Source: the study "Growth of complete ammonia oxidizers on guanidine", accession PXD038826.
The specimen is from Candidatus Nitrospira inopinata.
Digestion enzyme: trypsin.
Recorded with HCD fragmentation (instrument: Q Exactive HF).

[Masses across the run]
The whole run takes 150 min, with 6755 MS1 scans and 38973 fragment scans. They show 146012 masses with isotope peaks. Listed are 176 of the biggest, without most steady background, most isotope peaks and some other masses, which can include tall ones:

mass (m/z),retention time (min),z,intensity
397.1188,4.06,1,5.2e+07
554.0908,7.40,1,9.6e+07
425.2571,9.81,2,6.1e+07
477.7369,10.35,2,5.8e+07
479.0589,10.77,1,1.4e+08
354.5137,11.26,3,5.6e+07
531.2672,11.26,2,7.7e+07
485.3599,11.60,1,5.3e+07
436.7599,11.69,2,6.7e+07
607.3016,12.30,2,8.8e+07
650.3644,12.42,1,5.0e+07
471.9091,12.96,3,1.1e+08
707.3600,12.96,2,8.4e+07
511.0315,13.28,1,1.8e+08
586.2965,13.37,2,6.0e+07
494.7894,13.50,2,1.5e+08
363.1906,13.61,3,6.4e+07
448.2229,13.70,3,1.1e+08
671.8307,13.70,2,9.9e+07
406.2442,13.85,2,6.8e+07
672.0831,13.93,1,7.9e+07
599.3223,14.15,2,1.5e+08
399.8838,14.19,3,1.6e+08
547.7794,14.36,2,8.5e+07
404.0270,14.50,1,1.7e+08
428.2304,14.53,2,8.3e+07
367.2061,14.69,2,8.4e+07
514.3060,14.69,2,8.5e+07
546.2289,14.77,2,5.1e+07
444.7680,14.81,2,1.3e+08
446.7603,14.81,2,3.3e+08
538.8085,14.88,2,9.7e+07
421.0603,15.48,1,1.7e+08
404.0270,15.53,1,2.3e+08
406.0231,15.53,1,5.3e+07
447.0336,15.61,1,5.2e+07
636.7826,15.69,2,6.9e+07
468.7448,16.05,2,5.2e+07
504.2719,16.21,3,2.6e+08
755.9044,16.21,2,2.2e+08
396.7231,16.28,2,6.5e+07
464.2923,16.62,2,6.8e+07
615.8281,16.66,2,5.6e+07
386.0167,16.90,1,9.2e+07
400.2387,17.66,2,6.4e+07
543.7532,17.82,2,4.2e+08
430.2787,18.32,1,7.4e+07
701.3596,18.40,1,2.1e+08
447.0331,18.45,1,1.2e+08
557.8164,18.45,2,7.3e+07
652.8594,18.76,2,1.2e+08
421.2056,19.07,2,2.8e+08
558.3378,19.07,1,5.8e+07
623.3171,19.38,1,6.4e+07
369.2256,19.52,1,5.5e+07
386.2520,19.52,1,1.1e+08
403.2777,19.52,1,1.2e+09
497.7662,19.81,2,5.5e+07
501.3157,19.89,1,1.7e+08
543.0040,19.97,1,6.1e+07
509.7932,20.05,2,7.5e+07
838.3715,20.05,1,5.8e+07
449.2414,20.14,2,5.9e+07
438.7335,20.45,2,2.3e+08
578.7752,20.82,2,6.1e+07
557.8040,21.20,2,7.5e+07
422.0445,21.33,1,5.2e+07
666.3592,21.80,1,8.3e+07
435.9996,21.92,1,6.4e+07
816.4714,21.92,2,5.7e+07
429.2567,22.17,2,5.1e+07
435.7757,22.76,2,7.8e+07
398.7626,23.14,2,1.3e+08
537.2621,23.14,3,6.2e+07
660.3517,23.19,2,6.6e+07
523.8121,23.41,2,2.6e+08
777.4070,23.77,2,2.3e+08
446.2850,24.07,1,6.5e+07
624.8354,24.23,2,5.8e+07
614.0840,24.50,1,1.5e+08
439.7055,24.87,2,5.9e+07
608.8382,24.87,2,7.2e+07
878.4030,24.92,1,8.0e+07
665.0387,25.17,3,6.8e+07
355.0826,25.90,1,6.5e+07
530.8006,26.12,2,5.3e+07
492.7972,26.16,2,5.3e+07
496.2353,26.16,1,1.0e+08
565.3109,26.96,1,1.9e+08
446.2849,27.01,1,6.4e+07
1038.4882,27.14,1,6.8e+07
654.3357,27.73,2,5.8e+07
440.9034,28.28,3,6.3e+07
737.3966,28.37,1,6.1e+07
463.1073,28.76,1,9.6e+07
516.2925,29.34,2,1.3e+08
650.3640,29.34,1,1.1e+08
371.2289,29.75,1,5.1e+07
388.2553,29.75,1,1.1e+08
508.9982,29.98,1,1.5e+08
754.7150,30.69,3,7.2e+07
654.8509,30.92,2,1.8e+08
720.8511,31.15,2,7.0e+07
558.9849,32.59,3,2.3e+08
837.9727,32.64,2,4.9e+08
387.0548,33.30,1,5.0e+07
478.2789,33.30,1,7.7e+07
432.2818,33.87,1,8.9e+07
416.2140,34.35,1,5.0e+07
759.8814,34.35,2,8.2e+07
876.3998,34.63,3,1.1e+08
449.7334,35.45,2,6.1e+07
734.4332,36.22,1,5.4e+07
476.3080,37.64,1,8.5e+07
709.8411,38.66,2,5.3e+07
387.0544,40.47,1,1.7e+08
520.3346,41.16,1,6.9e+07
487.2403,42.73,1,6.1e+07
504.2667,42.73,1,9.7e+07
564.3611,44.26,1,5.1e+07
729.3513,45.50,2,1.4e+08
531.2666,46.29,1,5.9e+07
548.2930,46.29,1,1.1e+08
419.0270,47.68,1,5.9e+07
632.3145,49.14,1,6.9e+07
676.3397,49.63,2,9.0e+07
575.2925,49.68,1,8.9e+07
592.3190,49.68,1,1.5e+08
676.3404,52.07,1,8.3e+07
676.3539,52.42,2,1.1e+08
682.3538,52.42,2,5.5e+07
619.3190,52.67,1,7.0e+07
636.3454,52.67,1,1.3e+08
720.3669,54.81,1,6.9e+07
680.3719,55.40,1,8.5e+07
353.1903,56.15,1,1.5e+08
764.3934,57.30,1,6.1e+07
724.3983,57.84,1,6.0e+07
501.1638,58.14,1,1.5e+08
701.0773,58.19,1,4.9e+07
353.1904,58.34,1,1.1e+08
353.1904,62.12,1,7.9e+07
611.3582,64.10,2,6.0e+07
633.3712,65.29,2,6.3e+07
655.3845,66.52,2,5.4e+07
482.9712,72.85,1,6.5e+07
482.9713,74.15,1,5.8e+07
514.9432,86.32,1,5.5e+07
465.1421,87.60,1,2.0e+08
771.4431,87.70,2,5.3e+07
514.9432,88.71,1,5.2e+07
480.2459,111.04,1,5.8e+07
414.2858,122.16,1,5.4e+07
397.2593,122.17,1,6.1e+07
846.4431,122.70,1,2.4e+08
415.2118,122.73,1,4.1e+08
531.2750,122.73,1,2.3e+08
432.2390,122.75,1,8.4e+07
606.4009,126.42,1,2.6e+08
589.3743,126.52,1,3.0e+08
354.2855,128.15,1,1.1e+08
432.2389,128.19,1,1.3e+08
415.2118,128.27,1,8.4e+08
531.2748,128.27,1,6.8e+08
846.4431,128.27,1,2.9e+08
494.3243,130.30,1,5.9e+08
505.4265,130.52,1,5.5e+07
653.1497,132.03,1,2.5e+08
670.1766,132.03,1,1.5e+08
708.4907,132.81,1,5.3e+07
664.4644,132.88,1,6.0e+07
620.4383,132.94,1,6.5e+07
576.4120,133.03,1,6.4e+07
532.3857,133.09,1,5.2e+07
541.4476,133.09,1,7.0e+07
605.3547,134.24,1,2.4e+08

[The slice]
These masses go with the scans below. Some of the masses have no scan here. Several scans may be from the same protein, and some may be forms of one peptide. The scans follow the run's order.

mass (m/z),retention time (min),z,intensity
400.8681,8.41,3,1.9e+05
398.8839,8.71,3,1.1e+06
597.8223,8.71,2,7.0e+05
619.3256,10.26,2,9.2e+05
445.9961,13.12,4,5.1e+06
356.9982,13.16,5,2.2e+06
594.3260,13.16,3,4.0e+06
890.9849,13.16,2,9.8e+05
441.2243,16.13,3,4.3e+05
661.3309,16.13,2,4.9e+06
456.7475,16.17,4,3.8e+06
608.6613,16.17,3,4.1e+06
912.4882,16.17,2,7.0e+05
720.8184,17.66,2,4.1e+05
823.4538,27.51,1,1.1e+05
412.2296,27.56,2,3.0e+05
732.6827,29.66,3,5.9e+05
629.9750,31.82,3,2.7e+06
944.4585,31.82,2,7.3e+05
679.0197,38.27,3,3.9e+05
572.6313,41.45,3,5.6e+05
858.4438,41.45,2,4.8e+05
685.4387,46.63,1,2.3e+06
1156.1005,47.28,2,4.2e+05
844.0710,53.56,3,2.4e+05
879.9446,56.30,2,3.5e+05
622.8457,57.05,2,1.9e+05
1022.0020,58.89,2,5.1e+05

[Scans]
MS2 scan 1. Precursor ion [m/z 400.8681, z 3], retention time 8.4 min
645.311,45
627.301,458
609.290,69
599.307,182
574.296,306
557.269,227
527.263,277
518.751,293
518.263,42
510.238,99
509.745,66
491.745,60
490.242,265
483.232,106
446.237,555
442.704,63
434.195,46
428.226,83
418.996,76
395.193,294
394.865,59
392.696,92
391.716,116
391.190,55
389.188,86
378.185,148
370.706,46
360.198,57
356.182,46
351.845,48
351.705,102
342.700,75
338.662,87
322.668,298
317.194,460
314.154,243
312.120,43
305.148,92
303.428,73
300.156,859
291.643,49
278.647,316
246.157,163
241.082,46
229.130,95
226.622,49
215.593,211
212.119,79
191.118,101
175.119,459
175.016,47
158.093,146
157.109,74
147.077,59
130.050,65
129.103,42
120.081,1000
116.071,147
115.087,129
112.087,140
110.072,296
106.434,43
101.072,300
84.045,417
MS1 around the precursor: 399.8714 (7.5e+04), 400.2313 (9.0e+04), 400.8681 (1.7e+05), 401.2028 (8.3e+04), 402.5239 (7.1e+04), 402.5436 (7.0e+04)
Ranked matches:
#1 FARDHQEAAR (0.99)
Source protein: Beta-lactamase (NITINOP_2591, A0A0S4KYM3, Candidatus Nitrospira)
Assignments:
* 175.119 = y1
* 246.157 = y2
* 317.194 = y3
* 446.237 = y4
* 574.296 = y5
* 356.182 = y6^2
* 491.745 = y8^2
* 527.263 = y9^2
* 351.845 = y9^3
* 490.242 = b4
* 627.301 = b5
* 314.154 = b5^2
* 378.185 = b6^2
* 442.704 = b7^2
* 157.109 = y1-H2O
* 158.093 = y1-NH3
* 229.130 = y2-NH3
* 428.226 = y4-H2O
* 557.269 = y5-NH3
* 278.647 = y5-H2O^2
* 483.232 = y8-NH3^2
* 518.263 = y9-H2O^2
* 518.751 = y9-NH3^2
* 609.290 = b5-H2O
* 305.148 = b5-H2O^2
* 434.195 = b7-NH3^2
* 191.118 = a2
* 599.307 = a5
* 394.865 = precursor-H2O^3
* 395.193 = precursor-NH3^3
* 84.045 = imm. E-H2O
* 101.072 = imm. Q
* 110.072 = imm. H
* 112.087 = imm. R-NH3
* 120.081 = imm. F

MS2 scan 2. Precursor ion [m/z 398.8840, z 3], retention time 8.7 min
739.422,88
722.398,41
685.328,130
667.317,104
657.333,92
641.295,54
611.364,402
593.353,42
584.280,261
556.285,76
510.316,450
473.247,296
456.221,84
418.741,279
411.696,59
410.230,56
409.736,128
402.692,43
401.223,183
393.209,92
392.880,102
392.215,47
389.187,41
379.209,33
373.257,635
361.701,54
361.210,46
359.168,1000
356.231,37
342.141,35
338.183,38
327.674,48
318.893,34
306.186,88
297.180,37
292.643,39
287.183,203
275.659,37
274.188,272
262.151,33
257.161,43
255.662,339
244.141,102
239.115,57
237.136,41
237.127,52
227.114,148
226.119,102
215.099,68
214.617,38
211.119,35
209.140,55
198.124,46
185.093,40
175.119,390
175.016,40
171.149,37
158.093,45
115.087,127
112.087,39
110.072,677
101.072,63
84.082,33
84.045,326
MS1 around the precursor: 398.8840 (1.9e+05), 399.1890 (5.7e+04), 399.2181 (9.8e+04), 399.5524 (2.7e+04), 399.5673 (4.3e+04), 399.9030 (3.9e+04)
Ranked matches:
#1 SRDPQTHVVR (0.99)
Source protein: Uncharacterized protein (NITINOP_0616, A0A0S4KMK7, Candidatus Nitrospira)
Assignments:
* 175.119 = y1
* 274.188 = y2
* 373.257 = y3
* 510.316 = y4
* 255.662 = y4^2
* 611.364 = y5
* 306.186 = y5^2
* 739.422 = y6
* 418.741 = y7^2
* 244.141 = b2
* 359.168 = b3
* 456.221 = b4
* 584.280 = b5
* 292.643 = b5^2
* 685.328 = b6
* 411.696 = b7^2
* 158.093 = y1-NH3
* 257.161 = y2-NH3
* 356.231 = y3-NH3
* 593.353 = y5-H2O
* 297.180 = y5-H2O^2
* 722.398 = y6-NH3
* 361.210 = y6-H2O^2
* 361.701 = y6-NH3^2
* 409.736 = y7-H2O^2
* 410.230 = y7-NH3^2
* 227.114 = b2-NH3
* 342.141 = b3-NH3
* 667.317 = b6-H2O
* 402.692 = b7-H2O^2
* 556.285 = a5
* 657.333 = a6
* 392.880 = precursor-H2O^3
* 393.209 = precursor-NH3^3
* 198.124 = internal-PQ-CO
* 209.140 = internal-HV-CO
* 211.119 = internal-TH-CO
* 226.119 = internal-PQ
* 237.136 = internal-HV
* 239.115 = internal-TH
* 338.183 = internal-THV
* 84.045 = imm. Q-NH3
* 101.072 = imm. Q
* 110.072 = imm. H
* 112.087 = imm. R-NH3

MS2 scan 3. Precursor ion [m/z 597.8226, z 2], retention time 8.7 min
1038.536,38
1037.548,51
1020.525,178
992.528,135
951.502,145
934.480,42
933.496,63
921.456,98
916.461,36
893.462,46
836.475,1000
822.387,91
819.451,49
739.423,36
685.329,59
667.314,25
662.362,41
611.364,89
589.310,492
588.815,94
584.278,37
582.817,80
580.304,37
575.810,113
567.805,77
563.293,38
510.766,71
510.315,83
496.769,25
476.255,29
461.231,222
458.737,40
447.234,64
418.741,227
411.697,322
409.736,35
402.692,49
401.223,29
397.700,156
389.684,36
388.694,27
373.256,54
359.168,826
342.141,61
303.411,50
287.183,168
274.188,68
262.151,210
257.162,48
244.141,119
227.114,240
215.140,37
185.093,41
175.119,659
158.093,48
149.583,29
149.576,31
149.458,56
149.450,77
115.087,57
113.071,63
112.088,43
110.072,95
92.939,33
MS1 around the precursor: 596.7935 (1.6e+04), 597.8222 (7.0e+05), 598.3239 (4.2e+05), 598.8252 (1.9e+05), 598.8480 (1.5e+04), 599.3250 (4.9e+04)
The same neutral mass as scan 2, at another charge and at about the same time. The peaks in common include scan 2's b7^2, y1, y2, y3, y4, y5, y6 and y7^2.
Ranked matches:
#1 SRDPQTHVVR (0.99)
Source protein: Uncharacterized protein (NITINOP_0616, A0A0S4KMK7, Candidatus Nitrospira)
Assignments:
* 175.119 = y1
* 274.188 = y2
* 373.256 = y3
* 510.315 = y4
* 611.364 = y5
* 739.423 = y6
* 836.475 = y7
* 418.741 = y7^2
* 951.502 = y8
* 476.255 = y8^2
* 244.141 = b2
* 359.168 = b3
* 584.278 = b5
* 685.329 = b6
* 822.387 = b7
* 411.697 = b7^2
* 921.456 = b8
* 461.231 = b8^2
* 1020.525 = b9
* 510.766 = b9^2
* 158.093 = y1-NH3
* 257.162 = y2-NH3
* 819.451 = y7-NH3
* 409.736 = y7-H2O^2
* 933.496 = y8-H2O
* 934.480 = y8-NH3
* 227.114 = b2-NH3
* 342.141 = b3-NH3
* 667.314 = b6-H2O
* 402.692 = b7-H2O^2
* 893.462 = a8
* 992.528 = a9
* 588.815 = precursor-H2O^2
* 589.310 = precursor-NH3^2
* 563.293 = internal-PQTHV
* 662.362 = internal-PQTHVV
* 110.072 = imm. H
* 112.088 = imm. R-NH3

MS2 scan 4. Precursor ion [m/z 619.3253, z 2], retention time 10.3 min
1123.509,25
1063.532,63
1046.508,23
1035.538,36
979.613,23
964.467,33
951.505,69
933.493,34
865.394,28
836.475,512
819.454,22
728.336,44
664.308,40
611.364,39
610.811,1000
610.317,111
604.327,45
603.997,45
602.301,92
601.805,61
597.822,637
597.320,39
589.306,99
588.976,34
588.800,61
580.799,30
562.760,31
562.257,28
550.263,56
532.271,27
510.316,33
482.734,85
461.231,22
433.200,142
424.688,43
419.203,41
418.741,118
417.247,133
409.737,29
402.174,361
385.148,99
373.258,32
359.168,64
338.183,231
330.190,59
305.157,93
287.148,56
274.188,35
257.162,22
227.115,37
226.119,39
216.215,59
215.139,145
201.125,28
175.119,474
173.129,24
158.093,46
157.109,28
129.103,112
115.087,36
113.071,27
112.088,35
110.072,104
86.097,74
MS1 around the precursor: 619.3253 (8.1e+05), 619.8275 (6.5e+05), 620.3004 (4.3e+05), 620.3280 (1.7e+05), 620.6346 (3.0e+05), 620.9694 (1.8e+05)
Relative to scan 3, this peptide measures about 43.01 Da heavier. Shared peaks include scan 3's y1, y2, y3, y4, y5, y7, y7^2 and y8. Moved by the same mass, divided by the ion's charge: scan 3's b2 to 287.148, b3 to 402.174, b6 to 728.336, b7 to 865.394, b7^2 to 433.200.
Ranked matches:
#1 [+43.0058]-SRDPQTHVVR (0.70)
Source protein: Uncharacterized protein (NITINOP_0616, A0A0S4KMK7, Candidatus Nitrospira), if the peptide is right
Assignments:
* 175.119 = y1
* 274.188 = y2
* 373.258 = y3
* 510.316 = y4
* 611.364 = y5
* 836.475 = y7
* 418.741 = y7^2
* 951.505 = y8
* 287.148 = b2
* 402.174 = b3
* 728.336 = b6
* 865.394 = b7
* 433.200 = b7^2
* 964.467 = b8
* 482.734 = b8^2
* 1063.532 = b9
* 532.271 = b9^2
* 157.109 = y1-H2O
* 158.093 = y1-NH3
* 257.162 = y2-NH3
* 819.454 = y7-NH3
* 409.737 = y7-H2O^2
* 933.493 = y8-H2O
* 385.148 = b3-NH3
* 424.688 = b7-NH3^2
* 1046.508 = b9-NH3
* 1035.538 = a9
* 610.317 = precursor-H2O^2
* 610.811 = precursor-NH3^2
* 226.119 = internal-PQ
* 338.183 = internal-THV
* 110.072 = imm. H
* 112.088 = imm. R-NH3

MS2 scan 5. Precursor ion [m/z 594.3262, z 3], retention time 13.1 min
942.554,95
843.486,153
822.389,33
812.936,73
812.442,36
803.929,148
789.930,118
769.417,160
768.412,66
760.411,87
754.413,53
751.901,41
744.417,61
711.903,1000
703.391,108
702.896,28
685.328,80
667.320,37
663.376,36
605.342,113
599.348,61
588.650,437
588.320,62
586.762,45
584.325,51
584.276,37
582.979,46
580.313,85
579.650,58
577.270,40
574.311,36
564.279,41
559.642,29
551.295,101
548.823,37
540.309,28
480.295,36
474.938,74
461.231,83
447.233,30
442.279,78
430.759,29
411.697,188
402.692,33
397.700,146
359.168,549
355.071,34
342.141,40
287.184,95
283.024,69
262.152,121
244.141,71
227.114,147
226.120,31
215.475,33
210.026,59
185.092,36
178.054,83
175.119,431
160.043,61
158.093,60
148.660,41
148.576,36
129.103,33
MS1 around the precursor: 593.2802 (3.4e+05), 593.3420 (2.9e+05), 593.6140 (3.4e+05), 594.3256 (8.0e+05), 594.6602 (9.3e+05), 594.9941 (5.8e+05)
Relative to scan 3, this peptide measures about 586.33 Da heavier. Shared peaks include scan 3's b2, b3, b5, b6, b7, b7^2, b8^2 and y1. Shifted by that mass, divided by the ion's charge: scan 3's b9^2 to 803.929 (b14^2 here), y7^2 to 711.903 (y12^2 here), y8^2 to 769.417 (y13^2 here).
Ranked matches:
#1 SRDPQTHVVRYPVAR (0.99)
Source protein: Uncharacterized protein (NITINOP_0616, A0A0S4KMK7, Candidatus Nitrospira)
Assignments:
* 175.119 = y1
* 442.279 = y4
* 605.342 = y5
* 430.759 = y7^2
* 480.295 = y8^2
* 548.823 = y9^2
* 599.348 = y10^2
* 663.376 = y11^2
* 711.903 = y12^2
* 474.938 = y12^3
* 769.417 = y13^2
* 244.141 = b2
* 359.168 = b3
* 584.276 = b5
* 685.328 = b6
* 822.389 = b7
* 411.697 = b7^2
* 461.231 = b8^2
* 768.412 = b13^2
* 803.929 = b14^2
* 158.093 = y1-NH3
* 744.417 = y6-NH3
* 843.486 = y7-NH3
* 942.554 = y8-NH3
* 540.309 = y9-NH3^2
* 702.896 = y12-H2O^2
* 703.391 = y12-NH3^2
* 760.411 = y13-H2O^2
* 227.114 = b2-NH3
* 342.141 = b3-NH3
* 667.320 = b6-H2O
* 402.692 = b7-H2O^2
* 588.320 = precursor-H2O^3
* 588.650 = precursor-NH3^3
* 226.120 = internal-PQ

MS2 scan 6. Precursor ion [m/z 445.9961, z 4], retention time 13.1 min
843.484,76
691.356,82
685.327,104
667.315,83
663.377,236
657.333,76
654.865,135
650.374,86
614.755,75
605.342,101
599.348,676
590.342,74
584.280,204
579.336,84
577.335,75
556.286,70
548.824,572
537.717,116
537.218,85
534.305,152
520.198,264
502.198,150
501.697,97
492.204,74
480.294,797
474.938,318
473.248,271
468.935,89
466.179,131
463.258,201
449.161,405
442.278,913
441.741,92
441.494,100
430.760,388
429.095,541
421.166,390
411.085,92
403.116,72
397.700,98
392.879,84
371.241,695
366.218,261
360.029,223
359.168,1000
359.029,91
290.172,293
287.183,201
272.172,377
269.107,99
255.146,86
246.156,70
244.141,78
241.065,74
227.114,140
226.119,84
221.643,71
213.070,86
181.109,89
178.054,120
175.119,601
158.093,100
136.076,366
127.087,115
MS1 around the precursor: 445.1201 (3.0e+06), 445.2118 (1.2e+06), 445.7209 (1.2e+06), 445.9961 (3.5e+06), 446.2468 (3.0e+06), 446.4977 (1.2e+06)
Same neutral mass as scan 5, at another charge and at about the same time. Recurring here: scan 5's y4, y5, y7^2, y8^2, y9^2, y10^2, y11^2 and y12^3.
Ranked matches:
#1 SRDPQTHVVRYPVAR (0.99)
Source protein: Uncharacterized protein (NITINOP_0616, A0A0S4KMK7, Candidatus Nitrospira)
Assignments:
* 175.119 = y1
* 246.156 = y2
* 442.278 = y4
* 221.643 = y4^2
* 605.342 = y5
* 430.760 = y7^2
* 480.294 = y8^2
* 548.824 = y9^2
* 366.218 = y9^3
* 599.348 = y10^2
* 663.377 = y11^2
* 474.938 = y12^3
* 244.141 = b2
* 359.168 = b3
* 584.280 = b5
* 685.327 = b6
* 392.879 = b10^3
* 158.093 = y1-NH3
* 843.484 = y7-NH3
* 590.342 = y10-H2O^2
* 654.865 = y11-NH3^2
* 227.114 = b2-NH3
* 667.315 = b6-H2O
* 556.286 = a5
* 657.333 = a6
* 441.494 = precursor-H2O^4
* 441.741 = precursor-NH3^4
* 226.119 = internal-PQ
* 136.076 = imm. Y

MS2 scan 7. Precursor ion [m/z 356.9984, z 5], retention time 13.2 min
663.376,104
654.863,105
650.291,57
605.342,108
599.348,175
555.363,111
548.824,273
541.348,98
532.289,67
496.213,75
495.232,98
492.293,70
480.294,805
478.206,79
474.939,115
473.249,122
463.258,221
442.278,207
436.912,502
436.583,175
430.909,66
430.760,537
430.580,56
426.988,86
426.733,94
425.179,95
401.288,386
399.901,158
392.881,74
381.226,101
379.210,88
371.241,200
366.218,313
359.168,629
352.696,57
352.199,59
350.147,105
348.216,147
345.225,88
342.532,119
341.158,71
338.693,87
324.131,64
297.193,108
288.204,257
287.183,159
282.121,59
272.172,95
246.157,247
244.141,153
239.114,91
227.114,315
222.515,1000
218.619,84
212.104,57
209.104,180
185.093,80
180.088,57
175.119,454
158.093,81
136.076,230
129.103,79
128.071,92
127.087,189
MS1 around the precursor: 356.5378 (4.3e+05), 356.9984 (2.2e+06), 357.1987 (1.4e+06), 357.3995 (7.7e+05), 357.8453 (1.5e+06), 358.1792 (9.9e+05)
Same neutral mass as scan 6, in a different charge state and at about the same time. Shared peaks include scan 6's y5, y7^2, y8^2, y9^2, y9^3, y10^2, y11^2 and y12^3.
Ranked matches:
#1 SRDPQTHVVRYPVAR (0.99)
Source protein: Uncharacterized protein (NITINOP_0616, A0A0S4KMK7, Candidatus Nitrospira)
Assignments:
* 175.119 = y1
* 246.157 = y2
* 345.225 = y3
* 442.278 = y4
* 605.342 = y5
* 381.226 = y6^2
* 430.760 = y7^2
* 480.294 = y8^2
* 548.824 = y9^2
* 366.218 = y9^3
* 599.348 = y10^2
* 399.901 = y10^3
* 663.376 = y11^2
* 474.939 = y12^3
* 244.141 = b2
* 359.168 = b3
* 180.088 = b3^2
* 392.881 = b10^3
* 158.093 = y1-NH3
* 654.863 = y11-NH3^2
* 227.114 = b2-NH3
* 341.158 = b3-H2O
* 239.114 = internal-TH
* 136.076 = imm. Y

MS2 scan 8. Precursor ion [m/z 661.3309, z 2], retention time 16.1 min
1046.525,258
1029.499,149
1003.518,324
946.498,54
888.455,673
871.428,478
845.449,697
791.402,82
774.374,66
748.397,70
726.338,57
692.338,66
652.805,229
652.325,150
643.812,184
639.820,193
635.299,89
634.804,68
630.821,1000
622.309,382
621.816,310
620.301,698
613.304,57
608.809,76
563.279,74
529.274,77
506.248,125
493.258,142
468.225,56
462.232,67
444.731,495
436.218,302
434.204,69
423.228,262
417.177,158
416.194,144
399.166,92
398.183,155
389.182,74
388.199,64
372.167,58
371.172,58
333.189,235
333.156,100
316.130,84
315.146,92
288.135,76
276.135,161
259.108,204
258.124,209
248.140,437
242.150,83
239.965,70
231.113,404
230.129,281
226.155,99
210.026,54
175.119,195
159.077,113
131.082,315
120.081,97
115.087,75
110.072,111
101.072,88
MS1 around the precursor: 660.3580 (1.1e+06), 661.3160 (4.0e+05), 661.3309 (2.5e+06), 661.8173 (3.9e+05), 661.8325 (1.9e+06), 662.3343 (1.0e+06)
Ranked matches:
#1 QFGTPK[+43.0058]GTEGTR (0.90)
Source protein: Uncharacterized protein (NITINOP_0616, A0A0S4KMK7, Candidatus Nitrospira)
Assignments:
* 175.119 = y1
* 333.189 = y3
* 462.232 = y4
* 563.279 = y5
* 620.301 = y6
* 791.402 = y7
* 888.455 = y8
* 444.731 = y8^2
* 1046.525 = y10
* 276.135 = b2
* 333.156 = b3
* 434.204 = b4
* 774.374 = y7-NH3
* 871.428 = y8-NH3
* 436.218 = y8-NH3^2
* 1029.499 = y10-NH3
* 258.124 = b2-H2O
* 259.108 = b2-NH3
* 315.146 = b3-H2O
* 316.130 = b3-NH3
* 416.194 = b4-H2O
* 417.177 = b4-NH3
* 101.072 = a1
* 248.140 = a2
* 652.325 = precursor-H2O^2
* 131.082 = internal-GT-CO
* 159.077 = internal-GT
* 120.081 = imm. F

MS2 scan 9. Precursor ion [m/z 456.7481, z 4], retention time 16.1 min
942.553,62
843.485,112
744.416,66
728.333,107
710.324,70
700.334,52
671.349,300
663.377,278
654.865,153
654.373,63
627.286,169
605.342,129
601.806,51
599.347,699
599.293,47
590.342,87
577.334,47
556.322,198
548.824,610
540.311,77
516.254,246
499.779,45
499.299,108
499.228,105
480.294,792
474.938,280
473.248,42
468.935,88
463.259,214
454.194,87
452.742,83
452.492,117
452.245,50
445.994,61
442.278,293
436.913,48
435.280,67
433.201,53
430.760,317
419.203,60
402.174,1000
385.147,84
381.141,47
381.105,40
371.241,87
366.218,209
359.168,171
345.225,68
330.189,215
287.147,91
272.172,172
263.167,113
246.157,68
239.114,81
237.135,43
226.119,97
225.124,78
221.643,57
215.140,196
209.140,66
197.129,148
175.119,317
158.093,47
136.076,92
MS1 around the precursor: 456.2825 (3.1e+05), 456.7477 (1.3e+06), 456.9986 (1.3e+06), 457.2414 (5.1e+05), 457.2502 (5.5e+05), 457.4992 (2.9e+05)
Relative to scan 5, this peptide measures about 43.01 Da heavier. Shared peaks include scan 5's y4, y5, y7^2, y8^2, y9^2, y10^2, y11^2 and y12^3. Shifted by that mass, divided by the ion's charge: scan 5's b2 to 287.147, b3 to 402.174, b5 to 627.286, b6 to 728.333, b7^2 to 433.201.
Ranked matches:
#1 [+43.0058]-SRDPQTHVVRYPVAR (0.85)
Source protein: Uncharacterized protein (NITINOP_0616, A0A0S4KMK7, Candidatus Nitrospira)
Assignments:
* 175.119 = y1
* 246.157 = y2
* 345.225 = y3
* 442.278 = y4
* 221.643 = y4^2
* 605.342 = y5
* 430.760 = y7^2
* 480.294 = y8^2
* 548.824 = y9^2
* 366.218 = y9^3
* 599.347 = y10^2
* 663.377 = y11^2
* 474.938 = y12^3
* 287.147 = b2
* 402.174 = b3
* 499.228 = b4
* 627.286 = b5
* 728.333 = b6
* 433.201 = b7^2
* 158.093 = y1-NH3
* 744.416 = y6-NH3
* 843.485 = y7-NH3
* 942.553 = y8-NH3
* 540.311 = y9-NH3^2
* 590.342 = y10-H2O^2
* 654.373 = y11-H2O^2
* 654.865 = y11-NH3^2
* 385.147 = b3-NH3
* 710.324 = b6-H2O
* 601.806 = b10-NH3^2
* 599.293 = a5
* 700.334 = a6
* 452.245 = precursor-H2O^4
* 452.492 = precursor-NH3^4
* 197.129 = internal-PV
* 209.140 = internal-HV-CO
* 226.119 = internal-PQ
* 237.135 = internal-HV
* 239.114 = internal-TH
* 136.076 = imm. Y
* 452.742 = precursor-NH3^4+i

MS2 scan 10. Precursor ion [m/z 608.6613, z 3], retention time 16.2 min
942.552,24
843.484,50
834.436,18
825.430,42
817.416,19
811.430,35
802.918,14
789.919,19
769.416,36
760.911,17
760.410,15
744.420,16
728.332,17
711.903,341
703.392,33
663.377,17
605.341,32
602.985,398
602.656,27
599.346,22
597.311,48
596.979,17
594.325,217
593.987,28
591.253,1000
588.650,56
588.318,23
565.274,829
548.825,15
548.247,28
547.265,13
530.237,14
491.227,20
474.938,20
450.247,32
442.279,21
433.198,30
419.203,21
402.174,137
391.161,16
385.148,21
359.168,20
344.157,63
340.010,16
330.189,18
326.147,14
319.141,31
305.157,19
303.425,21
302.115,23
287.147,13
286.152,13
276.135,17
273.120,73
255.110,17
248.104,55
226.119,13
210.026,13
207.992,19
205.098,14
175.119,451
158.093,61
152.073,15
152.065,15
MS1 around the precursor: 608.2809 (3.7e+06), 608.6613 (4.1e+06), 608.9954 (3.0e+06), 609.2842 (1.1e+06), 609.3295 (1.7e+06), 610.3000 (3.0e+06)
Same neutral mass as scan 9, in a different charge state and at about the same time. Recurring here: scan 9's b7^2, y1, y4, y5, y9^2, y10^2, y11^2 and y12^3.
Ranked matches:
#1 [+43.0058]-SRDPQTHVVRYPVAR (0.75)
Source protein: Uncharacterized protein (NITINOP_0616, A0A0S4KMK7, Candidatus Nitrospira), if the peptide is right
Assignments:
* 175.119 = y1
* 442.279 = y4
* 605.341 = y5
* 548.825 = y9^2
* 599.346 = y10^2
* 663.377 = y11^2
* 711.903 = y12^2
* 474.938 = y12^3
* 769.416 = y13^2
* 287.147 = b2
* 402.174 = b3
* 728.332 = b6
* 433.198 = b7^2
* 789.919 = b13^2
* 825.430 = b14^2
* 158.093 = y1-NH3
* 588.318 = y5-NH3
* 744.420 = y6-NH3
* 843.484 = y7-NH3
* 942.552 = y8-NH3
* 703.392 = y12-NH3^2
* 760.410 = y13-H2O^2
* 760.911 = y13-NH3^2
* 385.148 = b3-NH3
* 602.656 = precursor-H2O^3
* 602.985 = precursor-NH3^3

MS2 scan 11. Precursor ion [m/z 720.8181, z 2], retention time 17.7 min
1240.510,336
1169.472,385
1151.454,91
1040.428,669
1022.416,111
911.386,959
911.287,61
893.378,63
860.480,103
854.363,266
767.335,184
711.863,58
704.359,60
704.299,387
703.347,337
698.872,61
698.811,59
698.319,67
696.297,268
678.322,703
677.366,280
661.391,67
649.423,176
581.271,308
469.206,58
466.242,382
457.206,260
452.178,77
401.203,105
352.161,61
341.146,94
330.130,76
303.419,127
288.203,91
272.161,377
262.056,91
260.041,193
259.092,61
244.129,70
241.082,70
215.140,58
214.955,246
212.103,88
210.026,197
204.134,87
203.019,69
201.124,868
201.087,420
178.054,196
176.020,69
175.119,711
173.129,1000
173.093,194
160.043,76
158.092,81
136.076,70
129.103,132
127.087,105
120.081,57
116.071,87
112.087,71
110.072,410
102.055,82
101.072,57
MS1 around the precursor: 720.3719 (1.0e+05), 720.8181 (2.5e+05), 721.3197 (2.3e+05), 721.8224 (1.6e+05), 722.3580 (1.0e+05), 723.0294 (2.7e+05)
Ranked matches:
#1 SLAEEGSADDQYR (0.99)
Source protein: Beta-lactamase (NITINOP_2591, A0A0S4KYM3, Candidatus Nitrospira)
Assignments:
* 175.119 = y1
* 466.242 = y3
* 581.271 = y4
* 696.297 = y5
* 767.335 = y6
* 854.363 = y7
* 911.386 = y8
* 1040.428 = y9
* 1169.472 = y10
* 1240.510 = y11
* 201.124 = b2
* 272.161 = b3
* 401.203 = b4
* 158.092 = y1-NH3
* 893.378 = y8-H2O
* 1022.416 = y9-H2O
* 1151.454 = y10-H2O
* 173.129 = a2
* 173.093 = internal-AE-CO
* 201.087 = internal-AE
* 241.082 = internal-EE-H2O
* 259.092 = internal-EE
* 330.130 = internal-AEE
* 101.072 = imm. Q
* 102.055 = imm. E
* 112.087 = imm. R-NH3
* 136.076 = imm. Y

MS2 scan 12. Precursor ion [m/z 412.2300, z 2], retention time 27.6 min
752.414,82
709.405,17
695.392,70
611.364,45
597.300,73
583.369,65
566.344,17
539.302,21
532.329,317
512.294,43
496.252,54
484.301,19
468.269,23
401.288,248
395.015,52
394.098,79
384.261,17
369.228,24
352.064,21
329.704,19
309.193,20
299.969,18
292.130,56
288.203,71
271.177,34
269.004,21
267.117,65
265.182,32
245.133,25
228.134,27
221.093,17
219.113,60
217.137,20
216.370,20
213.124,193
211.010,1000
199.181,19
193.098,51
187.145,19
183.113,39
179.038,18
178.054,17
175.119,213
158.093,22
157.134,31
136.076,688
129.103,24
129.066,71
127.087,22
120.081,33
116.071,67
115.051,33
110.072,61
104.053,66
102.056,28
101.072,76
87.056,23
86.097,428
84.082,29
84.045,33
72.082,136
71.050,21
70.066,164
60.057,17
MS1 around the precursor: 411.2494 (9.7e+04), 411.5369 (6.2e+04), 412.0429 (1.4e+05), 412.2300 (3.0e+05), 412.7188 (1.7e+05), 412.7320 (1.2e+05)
Ranked matches:
#1 AGYMLIR (0.99)
Source protein: Alginate export domain-containing protein (NITINOP_0894, A0A0S4KRA1, Candidatus Nitrospira)
Assignments:
* 175.119 = y1
* 288.203 = y2
* 401.288 = y3
* 532.329 = y4
* 695.392 = y5
* 752.414 = y6
* 129.066 = b2
* 292.130 = b3
* 158.093 = y1-NH3
* 271.177 = y2-NH3
* 384.261 = y3-NH3
* 101.072 = a2
* 193.098 = internal-GY-CO
* 217.137 = internal-ML-CO
* 221.093 = internal-GY
* 245.133 = internal-ML
* 86.097 = imm. L/I
* 104.053 = imm. M
* 136.076 = imm. Y

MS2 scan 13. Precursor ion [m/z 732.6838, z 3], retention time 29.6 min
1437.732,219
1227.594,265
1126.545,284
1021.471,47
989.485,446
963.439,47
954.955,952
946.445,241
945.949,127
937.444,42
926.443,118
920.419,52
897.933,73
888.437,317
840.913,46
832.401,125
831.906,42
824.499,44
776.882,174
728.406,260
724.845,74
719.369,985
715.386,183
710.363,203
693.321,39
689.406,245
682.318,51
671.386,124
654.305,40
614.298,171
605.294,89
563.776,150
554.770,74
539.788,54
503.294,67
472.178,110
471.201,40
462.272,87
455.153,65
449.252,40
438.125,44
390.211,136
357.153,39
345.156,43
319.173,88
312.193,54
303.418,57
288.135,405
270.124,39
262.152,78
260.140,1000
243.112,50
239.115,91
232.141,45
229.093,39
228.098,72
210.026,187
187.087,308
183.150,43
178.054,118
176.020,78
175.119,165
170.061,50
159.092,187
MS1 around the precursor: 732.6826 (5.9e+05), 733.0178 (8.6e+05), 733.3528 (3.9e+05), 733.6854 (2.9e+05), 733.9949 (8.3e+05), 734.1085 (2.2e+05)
Ranked matches:
#1 TWGGNQDPITHTC[+57.0215]GPALASGR (0.99)
Source protein: Alginate export domain-containing protein (NITINOP_0894, A0A0S4KRA1, Candidatus Nitrospira)
Assignments:
* 175.119 = y1
* 232.141 = y2
* 319.173 = y3
* 390.211 = y4
* 503.294 = y5
* 671.386 = y7
* 728.406 = y8
* 888.437 = y9
* 989.485 = y10
* 1126.545 = y11
* 563.776 = y11^2
* 1227.594 = y12
* 614.298 = y12^2
* 1437.732 = y14
* 719.369 = y14^2
* 776.882 = y15^2
* 840.913 = y16^2
* 897.933 = y17^2
* 926.443 = y18^2
* 954.955 = y19^2
* 288.135 = b2
* 345.156 = b3
* 554.770 = y11-H2O^2
* 605.294 = y12-H2O^2
* 710.363 = y14-H2O^2
* 831.906 = y16-H2O^2
* 832.401 = y16-NH3^2
* 945.949 = y19-H2O^2
* 946.445 = y19-NH3^2
* 270.124 = b2-H2O
* 260.140 = a2
* 229.093 = internal-GGN
* 239.115 = internal-TH
* 312.193 = internal-PIT
* 357.153 = internal-GGNQ
* 449.252 = internal-PITH
* 159.092 = imm. W

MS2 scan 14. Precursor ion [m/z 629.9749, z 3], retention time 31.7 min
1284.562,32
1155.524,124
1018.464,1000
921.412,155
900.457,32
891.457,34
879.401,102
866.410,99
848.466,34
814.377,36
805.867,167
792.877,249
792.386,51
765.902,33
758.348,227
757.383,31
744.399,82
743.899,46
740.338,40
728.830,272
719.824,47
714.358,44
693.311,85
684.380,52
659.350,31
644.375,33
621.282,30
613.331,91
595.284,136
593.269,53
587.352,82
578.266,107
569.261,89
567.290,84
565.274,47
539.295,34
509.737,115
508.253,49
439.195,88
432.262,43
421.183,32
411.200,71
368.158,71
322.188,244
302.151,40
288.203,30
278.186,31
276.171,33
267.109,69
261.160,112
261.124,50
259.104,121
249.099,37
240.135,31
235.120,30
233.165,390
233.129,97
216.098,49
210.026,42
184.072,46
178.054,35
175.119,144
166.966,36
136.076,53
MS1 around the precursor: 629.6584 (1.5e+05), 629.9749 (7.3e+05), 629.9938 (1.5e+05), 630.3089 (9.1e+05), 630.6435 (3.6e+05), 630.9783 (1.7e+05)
Ranked matches:
#1 IFK[+43.0058]ATEHPYYSGEFR (0.80)
#2 [+43.0058]-IFKATEHPYYSGEFR (0.05)
The site of the modification is ambiguous.
Source protein: Uncharacterized protein (NITINOP_0616, A0A0S4KMK7, Candidatus Nitrospira)
Assignments (first sequence):
* 175.119 = y1
* 322.188 = y2
* 508.253 = y4
* 595.284 = y5
* 758.348 = y6
* 921.412 = y7
* 1018.464 = y8
* 509.737 = y8^2
* 1155.524 = y9
* 578.266 = y9^2
* 1284.562 = y10
* 693.311 = y11^2
* 728.830 = y12^2
* 814.377 = y13^2
* 261.160 = b2
* 432.262 = b3
* 740.338 = y6-H2O
* 569.261 = y9-H2O^2
* 719.824 = y12-H2O^2
* 805.867 = y13-NH3^2
* 879.401 = y14-NH3^2
* 233.165 = a2
* 233.129 = internal-PY-CO
* 235.120 = internal-HP
* 249.099 = internal-EH-H2O
* 261.124 = internal-PY
* 267.109 = internal-EH
* 368.158 = internal-TEH
* 439.195 = internal-ATEH
* 136.076 = imm. Y

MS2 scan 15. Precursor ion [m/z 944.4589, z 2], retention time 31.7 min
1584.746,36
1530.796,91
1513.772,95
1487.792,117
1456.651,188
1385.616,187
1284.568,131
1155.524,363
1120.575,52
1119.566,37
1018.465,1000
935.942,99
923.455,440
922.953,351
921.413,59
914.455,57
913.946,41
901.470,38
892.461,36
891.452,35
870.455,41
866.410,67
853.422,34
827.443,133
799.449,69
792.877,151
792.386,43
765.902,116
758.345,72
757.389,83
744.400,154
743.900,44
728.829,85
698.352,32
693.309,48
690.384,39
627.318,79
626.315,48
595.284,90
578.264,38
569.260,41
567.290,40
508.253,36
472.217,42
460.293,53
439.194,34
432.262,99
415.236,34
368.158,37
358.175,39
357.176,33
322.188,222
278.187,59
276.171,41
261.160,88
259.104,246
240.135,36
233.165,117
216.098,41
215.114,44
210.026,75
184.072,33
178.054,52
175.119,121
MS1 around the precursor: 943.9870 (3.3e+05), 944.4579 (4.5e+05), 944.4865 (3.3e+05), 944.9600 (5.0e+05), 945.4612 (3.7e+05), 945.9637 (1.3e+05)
Ranked matches:
#1 [+43.0058]-IFKATEHPYYSGEFR (0.80)
Source protein: Uncharacterized protein (NITINOP_0616, A0A0S4KMK7, Candidatus Nitrospira), if the peptide is right
Assignments:
* 175.119 = y1
* 322.188 = y2
* 508.253 = y4
* 595.284 = y5
* 758.345 = y6
* 921.413 = y7
* 1018.465 = y8
* 1155.524 = y9
* 578.264 = y9^2
* 1284.568 = y10
* 1385.616 = y11
* 693.309 = y11^2
* 1456.651 = y12
* 728.829 = y12^2
* 1584.746 = y13
* 792.877 = y13^2
* 866.410 = y14^2
* 432.262 = b3
* 870.455 = b7
* 569.260 = y9-H2O^2
* 415.236 = b3-NH3
* 853.422 = b7-NH3
* 276.171 = a2
* 935.942 = precursor-NH3^2
* 368.158 = internal-TEH
* 439.194 = internal-ATEH

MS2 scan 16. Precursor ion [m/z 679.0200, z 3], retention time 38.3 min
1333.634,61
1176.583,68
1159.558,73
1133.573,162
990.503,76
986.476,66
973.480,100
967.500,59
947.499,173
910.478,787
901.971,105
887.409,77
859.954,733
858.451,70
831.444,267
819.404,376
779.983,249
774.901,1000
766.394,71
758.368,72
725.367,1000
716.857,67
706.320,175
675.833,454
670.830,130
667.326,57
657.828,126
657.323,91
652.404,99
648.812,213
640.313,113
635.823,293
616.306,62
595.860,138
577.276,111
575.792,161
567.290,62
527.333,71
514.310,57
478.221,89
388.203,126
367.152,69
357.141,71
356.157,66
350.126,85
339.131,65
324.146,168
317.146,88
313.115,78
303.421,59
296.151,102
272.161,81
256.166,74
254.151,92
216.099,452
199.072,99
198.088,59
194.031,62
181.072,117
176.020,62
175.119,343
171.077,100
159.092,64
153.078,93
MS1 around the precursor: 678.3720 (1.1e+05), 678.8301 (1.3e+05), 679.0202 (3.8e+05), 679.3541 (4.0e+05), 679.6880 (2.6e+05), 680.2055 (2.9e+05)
Ranked matches:
#1 TNTGLVVAEFVEGSHRYR (0.99)
Source protein: Uncharacterized protein (NITINOP_0616, A0A0S4KMK7, Candidatus Nitrospira)
Assignments:
* 175.119 = y1
* 388.203 = y6^2
* 575.792 = y9^2
* 640.313 = y10^2
* 675.833 = y11^2
* 725.367 = y12^2
* 774.901 = y13^2
* 831.444 = y14^2
* 859.954 = y15^2
* 910.478 = y16^2
* 967.500 = y17^2
* 216.099 = b2
* 317.146 = b3
* 758.368 = y6-NH3
* 887.409 = y7-NH3
* 986.476 = y8-NH3
* 1333.634 = y11-NH3
* 716.857 = y12-NH3^2
* 766.394 = y13-NH3^2
* 901.971 = y16-NH3^2
* 198.088 = b2-H2O
* 199.072 = b2-NH3
* 356.157 = b4-H2O
* 357.141 = b4-NH3
* 254.151 = internal-TGL-H2O
* 272.161 = internal-TGL

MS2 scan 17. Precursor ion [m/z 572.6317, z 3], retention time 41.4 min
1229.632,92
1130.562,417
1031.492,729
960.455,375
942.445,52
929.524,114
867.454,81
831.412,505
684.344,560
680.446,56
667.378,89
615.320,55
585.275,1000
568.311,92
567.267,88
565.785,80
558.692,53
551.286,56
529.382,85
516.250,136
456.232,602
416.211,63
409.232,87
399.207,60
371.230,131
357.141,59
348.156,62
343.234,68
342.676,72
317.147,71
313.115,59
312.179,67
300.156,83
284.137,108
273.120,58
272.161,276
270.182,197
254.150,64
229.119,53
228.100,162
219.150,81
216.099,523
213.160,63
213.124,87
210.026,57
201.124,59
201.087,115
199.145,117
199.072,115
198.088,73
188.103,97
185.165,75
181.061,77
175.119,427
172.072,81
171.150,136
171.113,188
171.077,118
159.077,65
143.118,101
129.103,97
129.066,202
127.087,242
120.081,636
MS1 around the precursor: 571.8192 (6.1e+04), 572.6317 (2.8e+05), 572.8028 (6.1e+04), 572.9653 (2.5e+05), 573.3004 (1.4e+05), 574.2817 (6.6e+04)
Compared with scan 16, the neutral mass is about 319.16 Da lighter. The peaks in common include scan 16's b2, b3 and y1. Shifted by that mass, divided by the ion's charge: that scan's y9^2 to 416.211 (y7^2 here), y11^2 to 516.250 (y9^2 here), y12^2 to 565.785 (y10^2 here), y13^2 to 615.320 (y11^2 here).
Ranked matches:
#1 TNTGLVVAEFVEGSHR (0.99)
Source protein: Uncharacterized protein (NITINOP_0616, A0A0S4KMK7, Candidatus Nitrospira)
Assignments:
* 175.119 = y1
* 312.179 = y2
* 399.207 = y3
* 456.232 = y4
* 585.275 = y5
* 684.344 = y6
* 342.676 = y6^2
* 831.412 = y7
* 416.211 = y7^2
* 960.455 = y8
* 1031.492 = y9
* 516.250 = y9^2
* 1130.562 = y10
* 565.785 = y10^2
* 1229.632 = y11
* 615.320 = y11^2
* 216.099 = b2
* 317.147 = b3
* 567.267 = y5-H2O
* 284.137 = y5-H2O^2
* 942.445 = y8-H2O
* 198.088 = b2-H2O
* 199.072 = b2-NH3
* 357.141 = b4-NH3
* 568.311 = b6-H2O
* 667.378 = b7-H2O
* 867.454 = b9-H2O
* 188.103 = a2
* 143.118 = internal-GL-CO
* 159.077 = internal-TG
* 171.113 = internal-GL
* 171.150 = internal-VV-CO
* 185.165 = internal-LV-CO
* 199.145 = internal-VV
* 201.087 = internal-AE
* 201.124 = internal-VE-CO
* 213.160 = internal-LV
* 229.119 = internal-VE
* 254.150 = internal-TGL-H2O
* 270.182 = internal-GLV
* 272.161 = internal-TGL
* 273.120 = internal-NTG
* 300.156 = internal-VAE
* 348.156 = internal-AEF
* 371.230 = internal-TGLV
* 120.081 = imm. F

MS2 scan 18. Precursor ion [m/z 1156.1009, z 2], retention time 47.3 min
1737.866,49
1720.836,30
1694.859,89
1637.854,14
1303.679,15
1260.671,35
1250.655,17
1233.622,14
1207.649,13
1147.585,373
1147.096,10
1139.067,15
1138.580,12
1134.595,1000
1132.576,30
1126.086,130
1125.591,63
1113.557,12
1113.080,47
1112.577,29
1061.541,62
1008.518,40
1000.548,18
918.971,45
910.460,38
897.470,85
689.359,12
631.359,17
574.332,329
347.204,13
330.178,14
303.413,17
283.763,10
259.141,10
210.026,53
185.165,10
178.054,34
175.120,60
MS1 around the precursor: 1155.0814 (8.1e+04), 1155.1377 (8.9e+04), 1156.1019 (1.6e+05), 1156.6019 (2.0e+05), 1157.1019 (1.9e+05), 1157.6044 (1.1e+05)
Ranked matches:
#1 IVFDRFTEK[+43.0058]APFQDGGIATR (0.40)
Source protein: Uncharacterized protein (NITINOP_0616, A0A0S4KMK7, Candidatus Nitrospira), if the peptide is right
Assignments:
* 175.120 = y1
* 347.204 = y3
* 574.332 = y6
* 689.359 = y7
* 1061.541 = y10
* 1132.576 = y11
* 1303.679 = y12
* 918.971 = y16^2
* 631.359 = b5
* 1008.518 = b8
* 1250.655 = b10
* 1737.866 = b14
* 259.141 = y2-NH3
* 330.178 = y3-NH3
* 910.460 = y16-NH3^2
* 1233.622 = b10-NH3
* 1720.836 = b14-NH3
* 185.165 = a2
* 1147.096 = precursor-H2O^2
* 1147.585 = precursor-NH3^2

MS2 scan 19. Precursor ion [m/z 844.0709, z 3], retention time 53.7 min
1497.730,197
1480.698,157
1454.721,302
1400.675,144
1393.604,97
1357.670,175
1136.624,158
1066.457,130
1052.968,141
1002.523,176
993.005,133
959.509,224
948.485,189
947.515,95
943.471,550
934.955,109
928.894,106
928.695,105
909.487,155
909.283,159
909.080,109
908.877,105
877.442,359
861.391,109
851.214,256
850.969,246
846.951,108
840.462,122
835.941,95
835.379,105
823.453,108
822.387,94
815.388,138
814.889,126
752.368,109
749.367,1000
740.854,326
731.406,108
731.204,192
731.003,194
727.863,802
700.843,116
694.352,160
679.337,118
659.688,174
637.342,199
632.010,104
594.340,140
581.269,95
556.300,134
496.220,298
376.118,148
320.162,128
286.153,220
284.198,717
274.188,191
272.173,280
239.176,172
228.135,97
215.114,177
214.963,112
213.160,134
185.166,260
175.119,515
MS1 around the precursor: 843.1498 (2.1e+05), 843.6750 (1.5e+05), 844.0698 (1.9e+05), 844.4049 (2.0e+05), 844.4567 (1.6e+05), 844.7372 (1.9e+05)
Ranked matches:
#1 AVLVGSMEDMPPWDHLDYAGK[+43.0058]R (0.30)
Source protein: Uncharacterized protein (NITINOP_0616, A0A0S4KMK7, Candidatus Nitrospira), if the peptide is right
Assignments:
* 175.119 = y1
* 637.342 = y5
* 752.368 = y6
* 1002.523 = y8
* 1400.675 = y11
* 700.843 = y11^2
* 1497.730 = y12
* 749.367 = y12^2
* 814.889 = y13^2
* 284.198 = b3
* 1480.698 = y12-NH3
* 740.854 = y12-NH3^2
* 376.118 = internal-MED
* 496.220 = internal-PPWD
* 815.388 = y13^2+i

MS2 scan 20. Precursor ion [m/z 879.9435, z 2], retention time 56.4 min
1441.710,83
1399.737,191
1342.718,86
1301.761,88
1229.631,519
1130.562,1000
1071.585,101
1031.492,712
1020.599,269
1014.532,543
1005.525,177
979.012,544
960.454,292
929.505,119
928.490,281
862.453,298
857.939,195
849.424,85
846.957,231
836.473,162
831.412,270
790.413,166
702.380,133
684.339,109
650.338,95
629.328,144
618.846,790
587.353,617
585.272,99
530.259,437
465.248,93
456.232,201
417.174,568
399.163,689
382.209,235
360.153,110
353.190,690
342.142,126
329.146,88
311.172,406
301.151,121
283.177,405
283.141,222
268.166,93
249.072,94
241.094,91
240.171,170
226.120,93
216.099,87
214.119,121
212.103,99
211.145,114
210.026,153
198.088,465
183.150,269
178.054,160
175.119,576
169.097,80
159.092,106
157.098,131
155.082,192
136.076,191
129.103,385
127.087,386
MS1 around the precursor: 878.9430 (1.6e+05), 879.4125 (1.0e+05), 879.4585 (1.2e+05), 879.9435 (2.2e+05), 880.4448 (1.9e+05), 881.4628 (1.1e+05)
Compared with scan 17, this peptide measures about 43.00 Da heavier. Recurring here: scan 17's y4, y5, y6, y7, y8, y9, y10 and y11. Shifted by that mass: that scan's b3 to 360.153.
Ranked matches:
#1 [+43.0058]-TNTGLVVAEFVEGSHR (0.90)
Source protein: Uncharacterized protein (NITINOP_0616, A0A0S4KMK7, Candidatus Nitrospira)
Assignments:
* 175.119 = y1
* 456.232 = y4
* 585.272 = y5
* 684.339 = y6
* 831.412 = y7
* 960.454 = y8
* 1031.492 = y9
* 1130.562 = y10
* 1229.631 = y11
* 1342.718 = y12
* 1399.737 = y13
* 360.153 = b3
* 417.174 = b4
* 530.259 = b5
* 629.328 = b6
* 241.094 = b2-H2O
* 342.142 = b3-H2O
* 399.163 = b4-H2O

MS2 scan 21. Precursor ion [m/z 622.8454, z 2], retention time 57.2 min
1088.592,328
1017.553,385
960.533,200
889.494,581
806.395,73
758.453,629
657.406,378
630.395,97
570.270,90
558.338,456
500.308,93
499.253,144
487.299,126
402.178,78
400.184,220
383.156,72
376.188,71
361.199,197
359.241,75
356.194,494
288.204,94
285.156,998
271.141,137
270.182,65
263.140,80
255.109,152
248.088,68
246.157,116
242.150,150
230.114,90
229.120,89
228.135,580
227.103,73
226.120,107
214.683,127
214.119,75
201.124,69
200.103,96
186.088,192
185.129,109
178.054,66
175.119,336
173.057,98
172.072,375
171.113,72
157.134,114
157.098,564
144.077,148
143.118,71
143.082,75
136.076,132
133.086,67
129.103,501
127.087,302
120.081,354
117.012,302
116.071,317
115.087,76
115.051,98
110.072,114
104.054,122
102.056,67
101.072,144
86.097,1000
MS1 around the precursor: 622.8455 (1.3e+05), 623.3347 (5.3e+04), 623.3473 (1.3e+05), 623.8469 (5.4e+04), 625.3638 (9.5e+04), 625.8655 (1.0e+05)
Ranked matches:
#1 [+43.0058]-LAGAMTVAQIAR (0.90)
Source protein: Beta-lactamase (NITINOP_2591, A0A0S4KYM3, Candidatus Nitrospira)
Assignments:
* 175.119 = y1
* 246.157 = y2
* 359.241 = y3
* 487.299 = y4
* 558.338 = y5
* 657.406 = y6
* 758.453 = y7
* 889.494 = y8
* 960.533 = y9
* 1017.553 = y10
* 1088.592 = y11
* 157.098 = b1
* 228.135 = b2
* 285.156 = b3
* 356.194 = b4
* 570.270 = b6-H2O
* 129.103 = a1
* 143.118 = internal-VA-CO
* 157.134 = internal-IA-CO
* 171.113 = internal-VA
* 185.129 = internal-IA
* 200.103 = internal-AQ
* 201.124 = internal-TV
* 242.150 = internal-QI
* 86.097 = imm. L/I
* 101.072 = imm. Q
* 104.054 = imm. M

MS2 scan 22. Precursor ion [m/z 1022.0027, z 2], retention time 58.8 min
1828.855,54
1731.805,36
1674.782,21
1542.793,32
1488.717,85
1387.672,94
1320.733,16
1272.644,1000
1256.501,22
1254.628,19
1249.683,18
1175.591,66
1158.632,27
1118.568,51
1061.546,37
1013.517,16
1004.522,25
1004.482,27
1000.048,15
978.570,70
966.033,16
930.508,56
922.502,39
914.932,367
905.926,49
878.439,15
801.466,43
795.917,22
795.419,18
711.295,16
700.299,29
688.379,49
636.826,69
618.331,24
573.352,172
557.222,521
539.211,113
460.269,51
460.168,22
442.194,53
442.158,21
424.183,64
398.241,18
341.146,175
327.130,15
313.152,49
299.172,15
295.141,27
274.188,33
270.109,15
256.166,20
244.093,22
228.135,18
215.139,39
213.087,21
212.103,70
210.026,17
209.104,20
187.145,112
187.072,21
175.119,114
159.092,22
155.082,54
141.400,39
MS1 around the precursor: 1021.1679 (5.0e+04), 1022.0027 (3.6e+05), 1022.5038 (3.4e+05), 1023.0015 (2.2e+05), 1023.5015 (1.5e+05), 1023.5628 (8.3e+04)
Ranked matches:
#1 TLPGGETDPGGMEIDLWVR (0.99)
Source protein: Uncharacterized protein (NITINOP_0616, A0A0S4KMK7, Candidatus Nitrospira)
Assignments:
* 175.119 = y1
* 274.188 = y2
* 460.269 = y3
* 573.352 = y4
* 688.379 = y5
* 801.466 = y6
* 930.508 = y7
* 1061.546 = y8
* 1118.568 = y9
* 1175.591 = y10
* 1272.644 = y11
* 636.826 = y11^2
* 1387.672 = y12
* 1488.717 = y13
* 1674.782 = y15
* 1731.805 = y16
* 1828.855 = y17
* 914.932 = y17^2
* 215.139 = b2
* 1254.628 = y11-H2O
* 905.926 = y17-H2O^2
* 187.145 = a2
* 155.082 = internal-PG
* 187.072 = internal-GE
* 212.103 = internal-PGG
* 213.087 = internal-DP
* 244.093 = internal-GGE
* 270.109 = internal-DPG
* 327.130 = internal-DPGG
* 341.146 = internal-PGGE
* 442.194 = internal-PGGET
* 557.222 = internal-PGGETD
* 159.092 = imm. W

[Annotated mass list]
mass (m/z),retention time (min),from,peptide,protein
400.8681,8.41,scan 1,FARDHQEAAR,Beta-lactamase (A0A0S4KYM3)
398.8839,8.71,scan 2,SRDPQTHVVR,Uncharacterized protein (A0A0S4KMK7)
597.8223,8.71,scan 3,SRDPQTHVVR,Uncharacterized protein (A0A0S4KMK7)
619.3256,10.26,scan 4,[+43.0058]-SRDPQTHVVR (uncertain),"Uncharacterized protein (A0A0S4KMK7), if the peptide is right"
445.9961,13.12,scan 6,SRDPQTHVVRYPVAR,Uncharacterized protein (A0A0S4KMK7)
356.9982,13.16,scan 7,SRDPQTHVVRYPVAR,Uncharacterized protein (A0A0S4KMK7)
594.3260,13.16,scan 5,SRDPQTHVVRYPVAR,Uncharacterized protein (A0A0S4KMK7)
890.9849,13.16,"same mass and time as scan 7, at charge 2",SRDPQTHVVRYPVAR,Uncharacterized protein (A0A0S4KMK7)
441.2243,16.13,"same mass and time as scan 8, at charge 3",QFGTPK[+43.0058]GTEGTR,Uncharacterized protein (A0A0S4KMK7)
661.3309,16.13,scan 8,QFGTPK[+43.0058]GTEGTR,Uncharacterized protein (A0A0S4KMK7)
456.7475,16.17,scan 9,[+43.0058]-SRDPQTHVVRYPVAR,Uncharacterized protein (A0A0S4KMK7)
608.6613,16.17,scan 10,[+43.0058]-SRDPQTHVVRYPVAR (uncertain),"Uncharacterized protein (A0A0S4KMK7), if the peptide is right"
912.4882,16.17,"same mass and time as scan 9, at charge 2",[+43.0058]-SRDPQTHVVRYPVAR,Uncharacterized protein (A0A0S4KMK7)
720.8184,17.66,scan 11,SLAEEGSADDQYR,Beta-lactamase (A0A0S4KYM3)
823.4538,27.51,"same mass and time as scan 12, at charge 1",AGYMLIR,Alginate export domain-containing protein (A0A0S4KRA1)
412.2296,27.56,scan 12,AGYMLIR,Alginate export domain-containing protein (A0A0S4KRA1)
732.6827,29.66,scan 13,TWGGNQDPITHTC[+57.0215]GPALASGR,Alginate export domain-containing protein (A0A0S4KRA1)
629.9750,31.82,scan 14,IFK[+43.0058]ATEHPYYSGEFR (site uncertain),Uncharacterized protein (A0A0S4KMK7)
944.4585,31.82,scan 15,[+43.0058]-IFKATEHPYYSGEFR (uncertain),"Uncharacterized protein (A0A0S4KMK7), if the peptide is right"
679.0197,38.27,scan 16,TNTGLVVAEFVEGSHRYR,Uncharacterized protein (A0A0S4KMK7)
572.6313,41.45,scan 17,TNTGLVVAEFVEGSHR,Uncharacterized protein (A0A0S4KMK7)
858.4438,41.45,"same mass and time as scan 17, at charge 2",TNTGLVVAEFVEGSHR,Uncharacterized protein (A0A0S4KMK7)
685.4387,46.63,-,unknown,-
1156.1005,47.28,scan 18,IVFDRFTEK[+43.0058]APFQDGGIATR (only a guess),"Uncharacterized protein (A0A0S4KMK7), if the peptide is right"
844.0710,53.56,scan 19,AVLVGSMEDMPPWDHLDYAGK[+43.0058]R (only a guess),"Uncharacterized protein (A0A0S4KMK7), if the peptide is right"
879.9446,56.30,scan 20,[+43.0058]-TNTGLVVAEFVEGSHR,Uncharacterized protein (A0A0S4KMK7)
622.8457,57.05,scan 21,[+43.0058]-LAGAMTVAQIAR,Beta-lactamase (A0A0S4KYM3)
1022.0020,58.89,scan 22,TLPGGETDPGGMEIDLWVR,Uncharacterized protein (A0A0S4KMK7)

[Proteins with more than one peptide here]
- Scans 1, 11 and 21: 3 peptides of Beta-lactamase (NITINOP_2591, A0A0S4KYM3, Candidatus Nitrospira). These scans cover residues 42-54, 62-71 and 163-174 of its 191 residues.
- Scans 2, 3, 5, 6, 7, 8, 9, 14, 16, 17, 20 and 22: 7 peptides of Uncharacterized protein (NITINOP_0616, A0A0S4KMK7, Candidatus Nitrospira). These scans cover residues 35-61, 104-121 and 191-224 of its 250 residues. Scans 4, 10, 15, 18 and 19 may belong here too.
- Scans 12 and 13: 2 peptides of Alginate export domain-containing protein (NITINOP_0894, A0A0S4KRA1, Candidatus Nitrospira). These scans cover residues 173-193 and 202-208 of its 574 residues.